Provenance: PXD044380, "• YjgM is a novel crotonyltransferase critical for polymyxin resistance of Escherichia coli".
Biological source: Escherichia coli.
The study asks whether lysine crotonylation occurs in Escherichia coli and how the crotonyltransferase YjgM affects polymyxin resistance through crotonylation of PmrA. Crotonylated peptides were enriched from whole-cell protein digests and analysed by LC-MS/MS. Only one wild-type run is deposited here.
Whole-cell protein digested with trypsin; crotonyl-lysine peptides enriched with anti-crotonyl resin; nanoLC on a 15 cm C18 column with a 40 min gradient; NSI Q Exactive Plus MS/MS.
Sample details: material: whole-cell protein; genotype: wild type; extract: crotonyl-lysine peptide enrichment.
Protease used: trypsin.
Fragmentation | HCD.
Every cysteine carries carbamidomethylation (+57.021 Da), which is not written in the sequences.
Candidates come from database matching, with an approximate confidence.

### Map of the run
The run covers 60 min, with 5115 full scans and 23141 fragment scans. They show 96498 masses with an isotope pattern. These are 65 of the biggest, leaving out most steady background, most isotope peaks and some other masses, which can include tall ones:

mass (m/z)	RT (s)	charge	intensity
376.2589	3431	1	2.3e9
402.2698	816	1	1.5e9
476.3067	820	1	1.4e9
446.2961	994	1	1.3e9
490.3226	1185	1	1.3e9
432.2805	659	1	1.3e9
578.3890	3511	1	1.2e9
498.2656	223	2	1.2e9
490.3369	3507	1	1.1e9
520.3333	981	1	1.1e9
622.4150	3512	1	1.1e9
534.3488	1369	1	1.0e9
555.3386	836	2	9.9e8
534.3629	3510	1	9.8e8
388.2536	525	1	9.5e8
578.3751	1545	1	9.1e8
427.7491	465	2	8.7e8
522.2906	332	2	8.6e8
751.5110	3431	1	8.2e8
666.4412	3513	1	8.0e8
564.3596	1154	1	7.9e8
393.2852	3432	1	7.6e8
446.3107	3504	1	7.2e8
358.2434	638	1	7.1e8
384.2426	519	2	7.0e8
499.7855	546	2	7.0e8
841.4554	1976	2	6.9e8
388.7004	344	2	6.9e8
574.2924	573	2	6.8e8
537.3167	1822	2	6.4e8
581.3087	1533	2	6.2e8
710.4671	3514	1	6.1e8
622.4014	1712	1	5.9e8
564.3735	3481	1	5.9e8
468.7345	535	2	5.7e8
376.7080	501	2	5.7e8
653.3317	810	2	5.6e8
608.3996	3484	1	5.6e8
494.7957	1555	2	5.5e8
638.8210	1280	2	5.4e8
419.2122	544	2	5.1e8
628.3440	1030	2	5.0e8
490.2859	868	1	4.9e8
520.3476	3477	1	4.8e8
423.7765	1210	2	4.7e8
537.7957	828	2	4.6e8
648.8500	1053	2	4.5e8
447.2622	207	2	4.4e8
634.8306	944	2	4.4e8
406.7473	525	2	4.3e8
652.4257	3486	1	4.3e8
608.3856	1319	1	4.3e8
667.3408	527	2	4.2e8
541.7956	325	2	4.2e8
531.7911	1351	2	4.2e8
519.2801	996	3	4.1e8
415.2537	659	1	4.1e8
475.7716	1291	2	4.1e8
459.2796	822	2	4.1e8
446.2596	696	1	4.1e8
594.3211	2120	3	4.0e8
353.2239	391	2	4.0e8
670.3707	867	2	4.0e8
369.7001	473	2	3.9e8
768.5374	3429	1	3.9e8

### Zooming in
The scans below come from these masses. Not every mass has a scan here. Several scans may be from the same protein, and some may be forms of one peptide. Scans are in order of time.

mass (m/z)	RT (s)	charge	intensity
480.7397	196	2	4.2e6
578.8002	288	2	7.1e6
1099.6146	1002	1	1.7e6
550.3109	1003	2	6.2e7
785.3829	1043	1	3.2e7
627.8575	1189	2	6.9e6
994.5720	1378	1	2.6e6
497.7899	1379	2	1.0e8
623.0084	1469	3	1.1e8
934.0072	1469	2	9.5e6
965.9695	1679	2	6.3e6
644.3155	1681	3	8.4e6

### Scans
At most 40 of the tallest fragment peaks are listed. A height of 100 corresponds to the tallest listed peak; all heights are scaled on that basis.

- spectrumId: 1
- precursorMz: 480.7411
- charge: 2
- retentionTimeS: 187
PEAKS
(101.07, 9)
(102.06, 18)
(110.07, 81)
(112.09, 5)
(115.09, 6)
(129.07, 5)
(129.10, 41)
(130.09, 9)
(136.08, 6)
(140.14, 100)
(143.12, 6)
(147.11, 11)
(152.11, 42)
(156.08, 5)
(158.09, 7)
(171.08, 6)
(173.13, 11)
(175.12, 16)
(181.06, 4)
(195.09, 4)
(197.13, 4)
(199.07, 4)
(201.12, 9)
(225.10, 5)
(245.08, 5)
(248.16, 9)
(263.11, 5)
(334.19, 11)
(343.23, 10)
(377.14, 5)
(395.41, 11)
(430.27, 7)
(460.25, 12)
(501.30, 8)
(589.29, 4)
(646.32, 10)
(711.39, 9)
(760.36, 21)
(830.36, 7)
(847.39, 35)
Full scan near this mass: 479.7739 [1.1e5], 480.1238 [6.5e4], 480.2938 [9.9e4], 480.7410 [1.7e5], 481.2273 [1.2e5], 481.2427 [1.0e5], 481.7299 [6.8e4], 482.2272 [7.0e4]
Annotation: imm. E = 102.06 | imm. R-NH3 = 112.09 | y1-NH3+ = 158.09 | a2+ = 173.13 | y1+ = 175.12 | b2+ = 201.12 | y4+ = 460.25 | y5+ = 589.29 | y6+ = 646.32 | y7+ = 760.36 | y8-NH3+ = 830.36 | y8+ = 847.39
Sequence: ISNGEGVER
P(correct): 0.98
Source protein: Large ribosomal subunit protein bL19 (rplS, P0A7K8)

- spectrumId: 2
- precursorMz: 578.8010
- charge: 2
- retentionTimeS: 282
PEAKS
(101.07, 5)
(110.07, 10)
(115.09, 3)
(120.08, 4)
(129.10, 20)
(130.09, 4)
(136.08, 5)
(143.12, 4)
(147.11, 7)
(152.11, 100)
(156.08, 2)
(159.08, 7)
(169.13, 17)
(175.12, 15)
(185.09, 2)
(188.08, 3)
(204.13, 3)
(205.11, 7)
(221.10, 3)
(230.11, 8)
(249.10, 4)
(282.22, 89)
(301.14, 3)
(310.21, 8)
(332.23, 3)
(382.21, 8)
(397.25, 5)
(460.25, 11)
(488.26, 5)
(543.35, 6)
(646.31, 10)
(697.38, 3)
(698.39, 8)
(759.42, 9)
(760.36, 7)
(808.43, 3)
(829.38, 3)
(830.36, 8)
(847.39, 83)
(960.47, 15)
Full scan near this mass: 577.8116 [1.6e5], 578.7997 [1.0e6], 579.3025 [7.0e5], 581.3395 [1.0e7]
Against scan 1, the neutral mass is about 196.12 Da heavier. The peaks in common include scan 1's y1+, y4+, y6+, y7+ and y8+. Moved by the same mass: that scan's b2+ to 397.25 (b3+ here).
Annotation: a1+ = 169.13 | y1+ = 175.12 | a2+ = 282.22 | b2+ = 310.21 | b3+ = 397.25 | y4+ = 460.25 | y6+ = 646.31 | y7+ = 760.36 | y8-H2O+ = 829.38 | y8-NH3+ = 830.36 | y8+ = 847.39 | y9+ = 960.47
Sequence: K(cr)ISNGEGVER
P(correct): 0.99
Source protein: Large ribosomal subunit protein bL19 (rplS, P0A7K8)

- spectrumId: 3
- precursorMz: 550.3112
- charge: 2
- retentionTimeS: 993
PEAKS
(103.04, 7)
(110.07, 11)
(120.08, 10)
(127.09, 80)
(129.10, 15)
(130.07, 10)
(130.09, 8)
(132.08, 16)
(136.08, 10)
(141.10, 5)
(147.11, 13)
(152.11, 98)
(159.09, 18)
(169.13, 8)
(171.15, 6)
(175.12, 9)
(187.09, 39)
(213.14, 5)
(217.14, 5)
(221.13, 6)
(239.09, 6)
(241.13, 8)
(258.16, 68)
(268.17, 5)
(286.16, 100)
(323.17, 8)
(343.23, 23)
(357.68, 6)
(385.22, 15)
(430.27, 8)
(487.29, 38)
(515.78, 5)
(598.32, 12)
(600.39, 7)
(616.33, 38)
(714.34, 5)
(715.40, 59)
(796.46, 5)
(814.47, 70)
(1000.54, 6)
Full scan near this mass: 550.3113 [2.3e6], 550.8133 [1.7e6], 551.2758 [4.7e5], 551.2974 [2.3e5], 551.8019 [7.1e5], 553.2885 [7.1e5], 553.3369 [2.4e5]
Annotation: y1-H2O+ = 129.10 | y1-NH3+ = 130.09 | y1+ = 147.11 | imm. W = 159.09 | a2+ = 258.16 | b2+ = 286.16 | y2+ = 343.23 | b3+ = 385.22 | y3+ = 430.27 | y4+ = 487.29 | y5-H2O+ = 598.32 | y5+ = 616.33 | y6+ = 715.40 | y7-H2O+ = 796.46 | y7+ = 814.47 | y8+ = 1000.54
Sequence: VWVVEGSK(cr)K
P(correct): 0.99
Source protein: Large ribosomal subunit protein bL19 (rplS, P0A7K8)

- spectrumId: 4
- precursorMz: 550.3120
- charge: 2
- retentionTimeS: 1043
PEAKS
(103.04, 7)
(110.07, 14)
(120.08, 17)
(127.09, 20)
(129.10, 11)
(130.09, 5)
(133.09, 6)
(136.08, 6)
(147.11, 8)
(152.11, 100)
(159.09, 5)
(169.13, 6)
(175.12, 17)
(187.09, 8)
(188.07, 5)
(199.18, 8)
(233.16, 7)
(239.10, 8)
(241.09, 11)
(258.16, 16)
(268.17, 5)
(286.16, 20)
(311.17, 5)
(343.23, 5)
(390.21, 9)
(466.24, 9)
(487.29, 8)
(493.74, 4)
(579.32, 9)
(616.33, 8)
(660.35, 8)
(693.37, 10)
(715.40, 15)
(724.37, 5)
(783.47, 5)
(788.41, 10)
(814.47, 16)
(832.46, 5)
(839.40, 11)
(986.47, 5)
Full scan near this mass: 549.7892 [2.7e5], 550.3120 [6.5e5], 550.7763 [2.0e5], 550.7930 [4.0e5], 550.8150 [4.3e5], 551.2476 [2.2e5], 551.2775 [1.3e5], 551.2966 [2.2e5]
Same precursor as scan 3. Shared peaks include scan 3's b2+, y1+, y2+, y4+, y5+, y6+ and y7+.
Annotation: y1-H2O+ = 129.10 | y1-NH3+ = 130.09 | y1+ = 147.11 | imm. W = 159.09 | a2+ = 258.16 | b2+ = 286.16 | y2+ = 343.23 | y4+ = 487.29 | y5+ = 616.33 | y6+ = 715.40 | y7+ = 814.47
Sequence: VWVVEGSK(cr)K
P(correct): 0.99
Source protein: Large ribosomal subunit protein bL19 (rplS, P0A7K8)

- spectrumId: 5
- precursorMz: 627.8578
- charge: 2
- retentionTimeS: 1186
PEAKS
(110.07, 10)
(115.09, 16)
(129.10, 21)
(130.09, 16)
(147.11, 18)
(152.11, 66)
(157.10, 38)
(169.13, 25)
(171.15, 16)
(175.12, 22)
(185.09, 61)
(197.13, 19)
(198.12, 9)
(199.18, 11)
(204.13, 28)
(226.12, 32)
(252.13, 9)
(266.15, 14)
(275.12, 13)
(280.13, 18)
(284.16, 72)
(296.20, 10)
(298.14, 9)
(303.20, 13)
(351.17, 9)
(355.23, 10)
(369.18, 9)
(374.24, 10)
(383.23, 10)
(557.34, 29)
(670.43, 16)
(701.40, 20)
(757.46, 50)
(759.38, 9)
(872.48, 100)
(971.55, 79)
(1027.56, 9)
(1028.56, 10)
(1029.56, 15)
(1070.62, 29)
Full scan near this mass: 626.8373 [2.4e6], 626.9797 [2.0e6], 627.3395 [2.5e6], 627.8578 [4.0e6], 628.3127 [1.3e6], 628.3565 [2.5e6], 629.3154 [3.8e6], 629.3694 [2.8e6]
Annotation: a2+ = 157.10 | int PV-CO = 169.13 | y1+ = 175.12 | b2+ = 185.09 | int PV = 197.13 | b3-H2O+ = 266.15 | b3+ = 284.16 | int VK(cr) = 296.20 | a4+ = 355.23 | b4+ = 383.23 | y4+ = 557.34 | y5+ = 670.43 | y6+ = 757.46 | y7+ = 872.48 | y8+ = 971.55 | y9+ = 1070.62
Sequence: SPVVDSISVK(cr)R
P(correct): 0.90
Source protein: Large ribosomal subunit protein bL19 (rplS, P0A7K8)

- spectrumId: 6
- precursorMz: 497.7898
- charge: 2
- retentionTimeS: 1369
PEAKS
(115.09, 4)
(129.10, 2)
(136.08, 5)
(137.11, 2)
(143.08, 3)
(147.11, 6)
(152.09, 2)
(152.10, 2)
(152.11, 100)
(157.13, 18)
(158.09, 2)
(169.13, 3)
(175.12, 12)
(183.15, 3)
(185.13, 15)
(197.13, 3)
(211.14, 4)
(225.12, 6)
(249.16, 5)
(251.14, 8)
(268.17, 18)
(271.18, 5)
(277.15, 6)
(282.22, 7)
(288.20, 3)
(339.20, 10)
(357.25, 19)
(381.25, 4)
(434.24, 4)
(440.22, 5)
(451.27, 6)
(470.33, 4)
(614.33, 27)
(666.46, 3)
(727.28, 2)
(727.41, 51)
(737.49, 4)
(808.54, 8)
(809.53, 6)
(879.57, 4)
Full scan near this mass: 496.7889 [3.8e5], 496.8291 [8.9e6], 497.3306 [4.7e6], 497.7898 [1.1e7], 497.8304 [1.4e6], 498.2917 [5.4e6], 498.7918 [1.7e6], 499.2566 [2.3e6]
Annotation: imm. Y = 136.08 | y1-NH3+ = 158.09 | y1+ = 175.12 | b2-NH3+ = 251.14 | b2+ = 268.17 | y2-NH3+ = 271.18 | y2+ = 288.20 | b3+ = 381.25 | y3-NH3+ = 434.24 | int LYY = 440.22 | y3+ = 451.27 | y4+ = 614.33 | y5+ = 727.41
Sequence: AK(cr)LYYLR
P(correct): 0.99
Source protein: Large ribosomal subunit protein bL19 (rplS, P0A7K8)

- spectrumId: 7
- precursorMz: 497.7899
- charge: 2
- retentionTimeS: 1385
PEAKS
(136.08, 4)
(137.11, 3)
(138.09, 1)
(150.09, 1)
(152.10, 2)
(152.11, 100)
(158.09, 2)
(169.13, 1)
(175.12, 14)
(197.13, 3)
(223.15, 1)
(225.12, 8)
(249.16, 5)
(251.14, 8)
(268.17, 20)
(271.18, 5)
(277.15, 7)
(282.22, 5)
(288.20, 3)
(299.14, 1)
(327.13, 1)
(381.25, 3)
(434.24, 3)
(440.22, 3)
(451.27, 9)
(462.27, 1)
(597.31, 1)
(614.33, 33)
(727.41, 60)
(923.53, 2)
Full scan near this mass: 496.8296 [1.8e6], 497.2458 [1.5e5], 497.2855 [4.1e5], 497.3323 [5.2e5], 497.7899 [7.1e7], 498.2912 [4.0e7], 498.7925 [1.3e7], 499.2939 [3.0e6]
The same precursor as scan 6 and at about the same time. Shared peaks include scan 6's b2+, b3+, y1+, y2+, y3+, y4+ and y5+.
Annotation: imm. Y = 136.08 | y1-NH3+ = 158.09 | y1+ = 175.12 | int LY-CO = 249.16 | b2-NH3+ = 251.14 | b2+ = 268.17 | y2-NH3+ = 271.18 | int LY = 277.15 | y2+ = 288.20 | int YY-CO = 299.14 | int YY = 327.13 | b3+ = 381.25 | y3-NH3+ = 434.24 | int LYY = 440.22 | y3+ = 451.27 | y6++ = 462.27 | y4-NH3+ = 597.31 | y4+ = 614.33 | y5+ = 727.41 | y6+ = 923.53
Sequence: AK(cr)LYYLR
P(correct): 0.99
Source protein: Large ribosomal subunit protein bL19 (rplS, P0A7K8)

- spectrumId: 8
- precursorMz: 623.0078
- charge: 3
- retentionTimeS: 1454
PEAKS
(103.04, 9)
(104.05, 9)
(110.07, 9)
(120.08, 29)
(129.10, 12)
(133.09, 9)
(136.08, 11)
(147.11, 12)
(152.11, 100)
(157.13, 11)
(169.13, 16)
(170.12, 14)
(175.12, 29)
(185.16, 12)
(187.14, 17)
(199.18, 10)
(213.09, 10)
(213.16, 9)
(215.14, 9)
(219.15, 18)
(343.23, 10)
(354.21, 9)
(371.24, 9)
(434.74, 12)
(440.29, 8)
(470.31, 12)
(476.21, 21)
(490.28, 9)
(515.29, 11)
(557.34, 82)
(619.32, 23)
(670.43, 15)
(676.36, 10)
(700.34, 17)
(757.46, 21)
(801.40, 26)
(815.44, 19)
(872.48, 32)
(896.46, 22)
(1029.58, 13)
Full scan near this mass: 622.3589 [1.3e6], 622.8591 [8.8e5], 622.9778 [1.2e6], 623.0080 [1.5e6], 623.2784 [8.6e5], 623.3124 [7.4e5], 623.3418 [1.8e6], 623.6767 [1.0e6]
Relative to scan 5, this peptide measures about 612.30 Da heavier. The peaks in common include that scan's y1+, y4+, y5+, y6+ and y7+. Moved by the same mass: that scan's b3+ to 896.46 (b8+ here).
Annotation: imm. H = 110.07 | imm. F = 120.08 | y1+ = 175.12 | a2+ = 219.15 | y2-NH3+ = 354.21 | y2+ = 371.24 | y3+ = 470.31 | y4+ = 557.34 | y5+ = 670.43 | b6+ = 700.34 | y6+ = 757.46 | y7+ = 872.48 | b8+ = 896.46
Sequence: VFQTHSPVVDSISVK(cr)R
P(correct): 0.99
Source protein: Large ribosomal subunit protein bL19 (rplS, P0A7K8)

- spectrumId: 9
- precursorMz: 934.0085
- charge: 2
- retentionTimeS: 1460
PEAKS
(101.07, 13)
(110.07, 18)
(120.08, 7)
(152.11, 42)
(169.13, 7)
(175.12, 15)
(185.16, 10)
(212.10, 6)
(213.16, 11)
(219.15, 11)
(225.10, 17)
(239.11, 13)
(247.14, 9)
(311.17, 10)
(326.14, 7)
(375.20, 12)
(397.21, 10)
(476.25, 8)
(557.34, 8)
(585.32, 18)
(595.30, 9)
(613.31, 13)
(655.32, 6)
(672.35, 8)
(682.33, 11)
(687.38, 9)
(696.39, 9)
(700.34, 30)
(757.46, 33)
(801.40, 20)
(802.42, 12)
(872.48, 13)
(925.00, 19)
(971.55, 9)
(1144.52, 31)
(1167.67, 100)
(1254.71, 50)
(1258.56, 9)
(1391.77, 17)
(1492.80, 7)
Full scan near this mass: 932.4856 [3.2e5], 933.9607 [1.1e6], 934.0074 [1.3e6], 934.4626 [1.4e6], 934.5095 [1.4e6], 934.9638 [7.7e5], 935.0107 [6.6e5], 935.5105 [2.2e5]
Same neutral mass as scan 8, at another charge and at about the same time. Recurring here: that scan's b6+, y1+, y4+, y6+ and y7+.
Annotation: imm. Q = 101.07 | imm. H = 110.07 | imm. F = 120.08 | y1+ = 175.12 | a2+ = 219.15 | int HS = 225.10 | int TH = 239.11 | b2+ = 247.14 | b3+ = 375.20 | b4+ = 476.25 | y4+ = 557.34 | a5+ = 585.32 | b5-H2O+ = 595.30 | b5+ = 613.31 | a6+ = 672.35 | b6-H2O+ = 682.33 | y12-H2O++ = 687.38 | y12++ = 696.39 | b6+ = 700.34 | y6+ = 757.46 | y7+ = 872.48 | precursor-H2O++ = 925.00 | y8+ = 971.55 | y10+ = 1167.67 | y11+ = 1254.71 | y12+ = 1391.77 | y13+ = 1492.80
Sequence: VFQTHSPVVDSISVK(cr)R
P(correct): 0.99
Source protein: Large ribosomal subunit protein bL19 (rplS, P0A7K8)

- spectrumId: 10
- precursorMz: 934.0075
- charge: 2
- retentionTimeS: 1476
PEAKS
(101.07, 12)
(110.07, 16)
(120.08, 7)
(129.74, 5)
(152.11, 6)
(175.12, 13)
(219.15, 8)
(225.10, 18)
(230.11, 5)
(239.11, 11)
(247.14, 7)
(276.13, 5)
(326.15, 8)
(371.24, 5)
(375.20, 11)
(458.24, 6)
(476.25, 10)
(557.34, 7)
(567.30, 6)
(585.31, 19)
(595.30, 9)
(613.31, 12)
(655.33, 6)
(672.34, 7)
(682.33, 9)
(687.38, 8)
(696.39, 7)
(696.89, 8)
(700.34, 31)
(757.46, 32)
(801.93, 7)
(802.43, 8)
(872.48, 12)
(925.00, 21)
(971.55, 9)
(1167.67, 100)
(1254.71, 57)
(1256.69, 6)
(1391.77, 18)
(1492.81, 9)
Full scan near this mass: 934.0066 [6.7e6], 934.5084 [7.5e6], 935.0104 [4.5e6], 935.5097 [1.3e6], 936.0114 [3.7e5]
The same neutral mass as scan 8, in a different charge state and at about the same time. Recurring here: scan 8's b6+, y1+, y2+, y4+, y6+ and y7+.
Annotation: imm. Q = 101.07 | imm. H = 110.07 | imm. F = 120.08 | y1+ = 175.12 | a2+ = 219.15 | int HS = 225.10 | int QT = 230.11 | int TH = 239.11 | b2+ = 247.14 | int FQ = 276.13 | int THS = 326.15 | y2+ = 371.24 | b3+ = 375.20 | b4-H2O+ = 458.24 | b4+ = 476.25 | y4+ = 557.34 | a5+ = 585.31 | b5-H2O+ = 595.30 | b5+ = 613.31 | a6+ = 672.34 | b6-H2O+ = 682.33 | y12-H2O++ = 687.38 | y12++ = 696.39 | y12++ iso1 = 696.89 | b6+ = 700.34 | y6+ = 757.46 | y14-H2O++ = 801.93 | y14-NH3++ = 802.43 | y7+ = 872.48 | precursor-H2O++ = 925.00 | y8+ = 971.55 | y10+ = 1167.67 | y11+ = 1254.71 | y12+ = 1391.77 | y13+ = 1492.81
Sequence: VFQTHSPVVDSISVK(cr)R
P(correct): 0.99
Source protein: Large ribosomal subunit protein bL19 (rplS, P0A7K8)

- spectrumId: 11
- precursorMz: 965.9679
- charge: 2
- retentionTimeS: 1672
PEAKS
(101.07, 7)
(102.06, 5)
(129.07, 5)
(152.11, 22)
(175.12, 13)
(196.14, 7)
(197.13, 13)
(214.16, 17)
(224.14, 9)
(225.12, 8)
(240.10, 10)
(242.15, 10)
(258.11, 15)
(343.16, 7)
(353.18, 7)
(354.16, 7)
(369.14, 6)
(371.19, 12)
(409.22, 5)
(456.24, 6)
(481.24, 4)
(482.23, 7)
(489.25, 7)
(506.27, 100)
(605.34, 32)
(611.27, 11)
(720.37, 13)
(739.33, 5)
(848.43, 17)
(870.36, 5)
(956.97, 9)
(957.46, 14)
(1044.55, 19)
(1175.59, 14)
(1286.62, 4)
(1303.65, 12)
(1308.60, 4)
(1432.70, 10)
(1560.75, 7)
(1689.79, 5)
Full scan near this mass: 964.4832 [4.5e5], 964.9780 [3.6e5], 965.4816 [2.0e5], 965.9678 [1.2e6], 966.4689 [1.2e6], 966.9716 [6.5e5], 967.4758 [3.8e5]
Annotation: a1+ = 101.07 | imm. E = 102.06 | y1+ = 175.12 | int VP = 197.13 | a2+ = 214.16 | b2-H2O+ = 224.14 | b2-NH3+ = 225.12 | int EQ-H2O = 240.10 | b2+ = 242.15 | int EQ = 258.11 | int QDV = 343.16 | b3-H2O+ = 353.18 | b3-NH3+ = 354.16 | b3+ = 371.19 | y3+ = 409.22 | b4-H2O+ = 481.24 | b4-NH3+ = 482.23 | y4-NH3+ = 489.25 | y4+ = 506.27 | y5+ = 605.34 | b5-NH3+ = 611.27 | y6+ = 720.37 | b6-NH3+ = 739.33 | y7+ = 848.43 | b7-NH3+ = 870.36 | precursor-H2O++ = 956.97 | precursor-NH3++ = 957.46 | y8+ = 1044.55 | y9+ = 1175.59 | y10-NH3+ = 1286.62 | y10+ = 1303.65 | b10-H2O+ = 1308.60 | y11+ = 1432.70 | y12+ = 1560.75 | y13+ = 1689.79
Sequence: QLEQEQMK(cr)QDVPSFR
P(correct): 0.90
Source protein: Large ribosomal subunit protein bL19 (rplS, P0A7K8)

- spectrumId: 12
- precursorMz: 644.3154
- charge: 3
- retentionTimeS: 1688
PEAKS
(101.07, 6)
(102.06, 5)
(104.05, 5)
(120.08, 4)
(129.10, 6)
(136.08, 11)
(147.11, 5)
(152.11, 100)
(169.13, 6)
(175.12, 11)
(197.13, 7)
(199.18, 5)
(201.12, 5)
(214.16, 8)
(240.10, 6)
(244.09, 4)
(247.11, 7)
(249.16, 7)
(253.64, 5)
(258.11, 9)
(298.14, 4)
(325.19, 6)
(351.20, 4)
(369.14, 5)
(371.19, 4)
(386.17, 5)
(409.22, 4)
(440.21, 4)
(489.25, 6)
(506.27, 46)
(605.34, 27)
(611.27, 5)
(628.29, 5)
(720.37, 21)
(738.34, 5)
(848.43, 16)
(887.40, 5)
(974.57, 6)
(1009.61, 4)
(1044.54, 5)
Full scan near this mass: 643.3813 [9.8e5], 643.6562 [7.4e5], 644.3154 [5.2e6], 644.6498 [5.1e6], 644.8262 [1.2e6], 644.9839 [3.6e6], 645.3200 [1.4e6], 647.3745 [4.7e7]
Same neutral mass as scan 11, in a different charge state and at about the same time. The peaks in common include that scan's b3+, y1+, y3+, y4+, y5+, y6+, y7+ and y8+.
Annotation: a1+ = 101.07 | imm. E = 102.06 | imm. M = 104.05 | imm. F = 120.08 | int VP-CO = 169.13 | y1+ = 175.12 | int VP = 197.13 | a2+ = 214.16 | int EQ-H2O = 240.10 | int QD = 244.09 | y4++ = 253.64 | int EQ = 258.11 | int K(cr)Q = 325.19 | b3+ = 371.19 | int QEQ = 386.17 | y3+ = 409.22 | int K(cr)QD = 440.21 | y4-NH3+ = 489.25 | y4+ = 506.27 | y5+ = 605.34 | b5-NH3+ = 611.27 | b5+ = 628.29 | y6+ = 720.37 | b6-H2O+ = 738.34 | y7+ = 848.43 | b7+ = 887.40 | y8+ = 1044.54
Sequence: QLEQEQMK(cr)QDVPSFR
P(correct): 0.90
Source protein: Large ribosomal subunit protein bL19 (rplS, P0A7K8)

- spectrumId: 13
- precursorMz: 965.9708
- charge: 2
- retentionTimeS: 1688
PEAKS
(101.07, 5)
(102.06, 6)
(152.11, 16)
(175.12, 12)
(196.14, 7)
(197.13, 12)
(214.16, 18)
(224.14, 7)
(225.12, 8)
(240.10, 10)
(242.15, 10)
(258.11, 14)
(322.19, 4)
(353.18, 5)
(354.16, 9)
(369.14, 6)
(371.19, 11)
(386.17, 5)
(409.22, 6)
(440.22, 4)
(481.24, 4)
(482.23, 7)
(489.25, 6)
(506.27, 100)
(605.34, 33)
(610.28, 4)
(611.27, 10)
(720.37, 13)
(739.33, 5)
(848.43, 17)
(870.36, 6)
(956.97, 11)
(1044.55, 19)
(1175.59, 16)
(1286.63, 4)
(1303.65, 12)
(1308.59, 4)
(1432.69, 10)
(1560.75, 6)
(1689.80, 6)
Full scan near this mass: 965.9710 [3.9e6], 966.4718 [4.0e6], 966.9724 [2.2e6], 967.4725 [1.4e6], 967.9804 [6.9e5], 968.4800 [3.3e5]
Same neutral mass as scan 12, at another charge and at about the same time. The peaks in common include that scan's b3+, y1+, y3+, y4+, y5+, y6+, y7+ and y8+.
Annotation: a1+ = 101.07 | imm. E = 102.06 | y1+ = 175.12 | int VP = 197.13 | a2+ = 214.16 | b2-H2O+ = 224.14 | b2-NH3+ = 225.12 | int EQ-H2O = 240.10 | b2+ = 242.15 | int EQ = 258.11 | y2+ = 322.19 | b3-H2O+ = 353.18 | b3-NH3+ = 354.16 | b3+ = 371.19 | int QEQ = 386.17 | y3+ = 409.22 | int K(cr)QD = 440.22 | b4-H2O+ = 481.24 | b4-NH3+ = 482.23 | y4-NH3+ = 489.25 | y4+ = 506.27 | y5+ = 605.34 | b5-H2O+ = 610.28 | b5-NH3+ = 611.27 | y6+ = 720.37 | b6-NH3+ = 739.33 | y7+ = 848.43 | b7-NH3+ = 870.36 | precursor-H2O++ = 956.97 | y8+ = 1044.55 | y9+ = 1175.59 | y10-NH3+ = 1286.63 | y10+ = 1303.65 | b10-H2O+ = 1308.59 | y11+ = 1432.69 | y12+ = 1560.75 | y13+ = 1689.80
Sequence: QLEQEQMK(cr)QDVPSFR
P(correct): 0.90
Source protein: Large ribosomal subunit protein bL19 (rplS, P0A7K8)

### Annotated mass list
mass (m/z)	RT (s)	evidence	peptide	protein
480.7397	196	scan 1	ISNGEGVER	rplS
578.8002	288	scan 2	K(cr)ISNGEGVER	rplS
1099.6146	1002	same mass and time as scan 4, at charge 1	VWVVEGSK(cr)K	rplS
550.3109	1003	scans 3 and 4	VWVVEGSK(cr)K	rplS
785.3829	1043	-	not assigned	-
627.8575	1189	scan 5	SPVVDSISVK(cr)R	rplS
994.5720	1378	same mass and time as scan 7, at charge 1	AK(cr)LYYLR	rplS
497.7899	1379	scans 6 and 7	AK(cr)LYYLR	rplS
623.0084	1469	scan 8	VFQTHSPVVDSISVK(cr)R	rplS
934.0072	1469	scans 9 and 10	VFQTHSPVVDSISVK(cr)R	rplS
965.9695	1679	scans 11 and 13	QLEQEQMK(cr)QDVPSFR	rplS
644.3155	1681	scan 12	QLEQEQMK(cr)QDVPSFR	rplS

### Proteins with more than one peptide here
- Scans 1, 2, 3, 4, 5, 6, 7, 8, 9, 10, 11, 12 and 13: 7 peptides of Large ribosomal subunit protein bL19 (rplS, P0A7K8). These scans cover residues 7-21, 30-38, 63-88 and 95-101 of its 115 residues.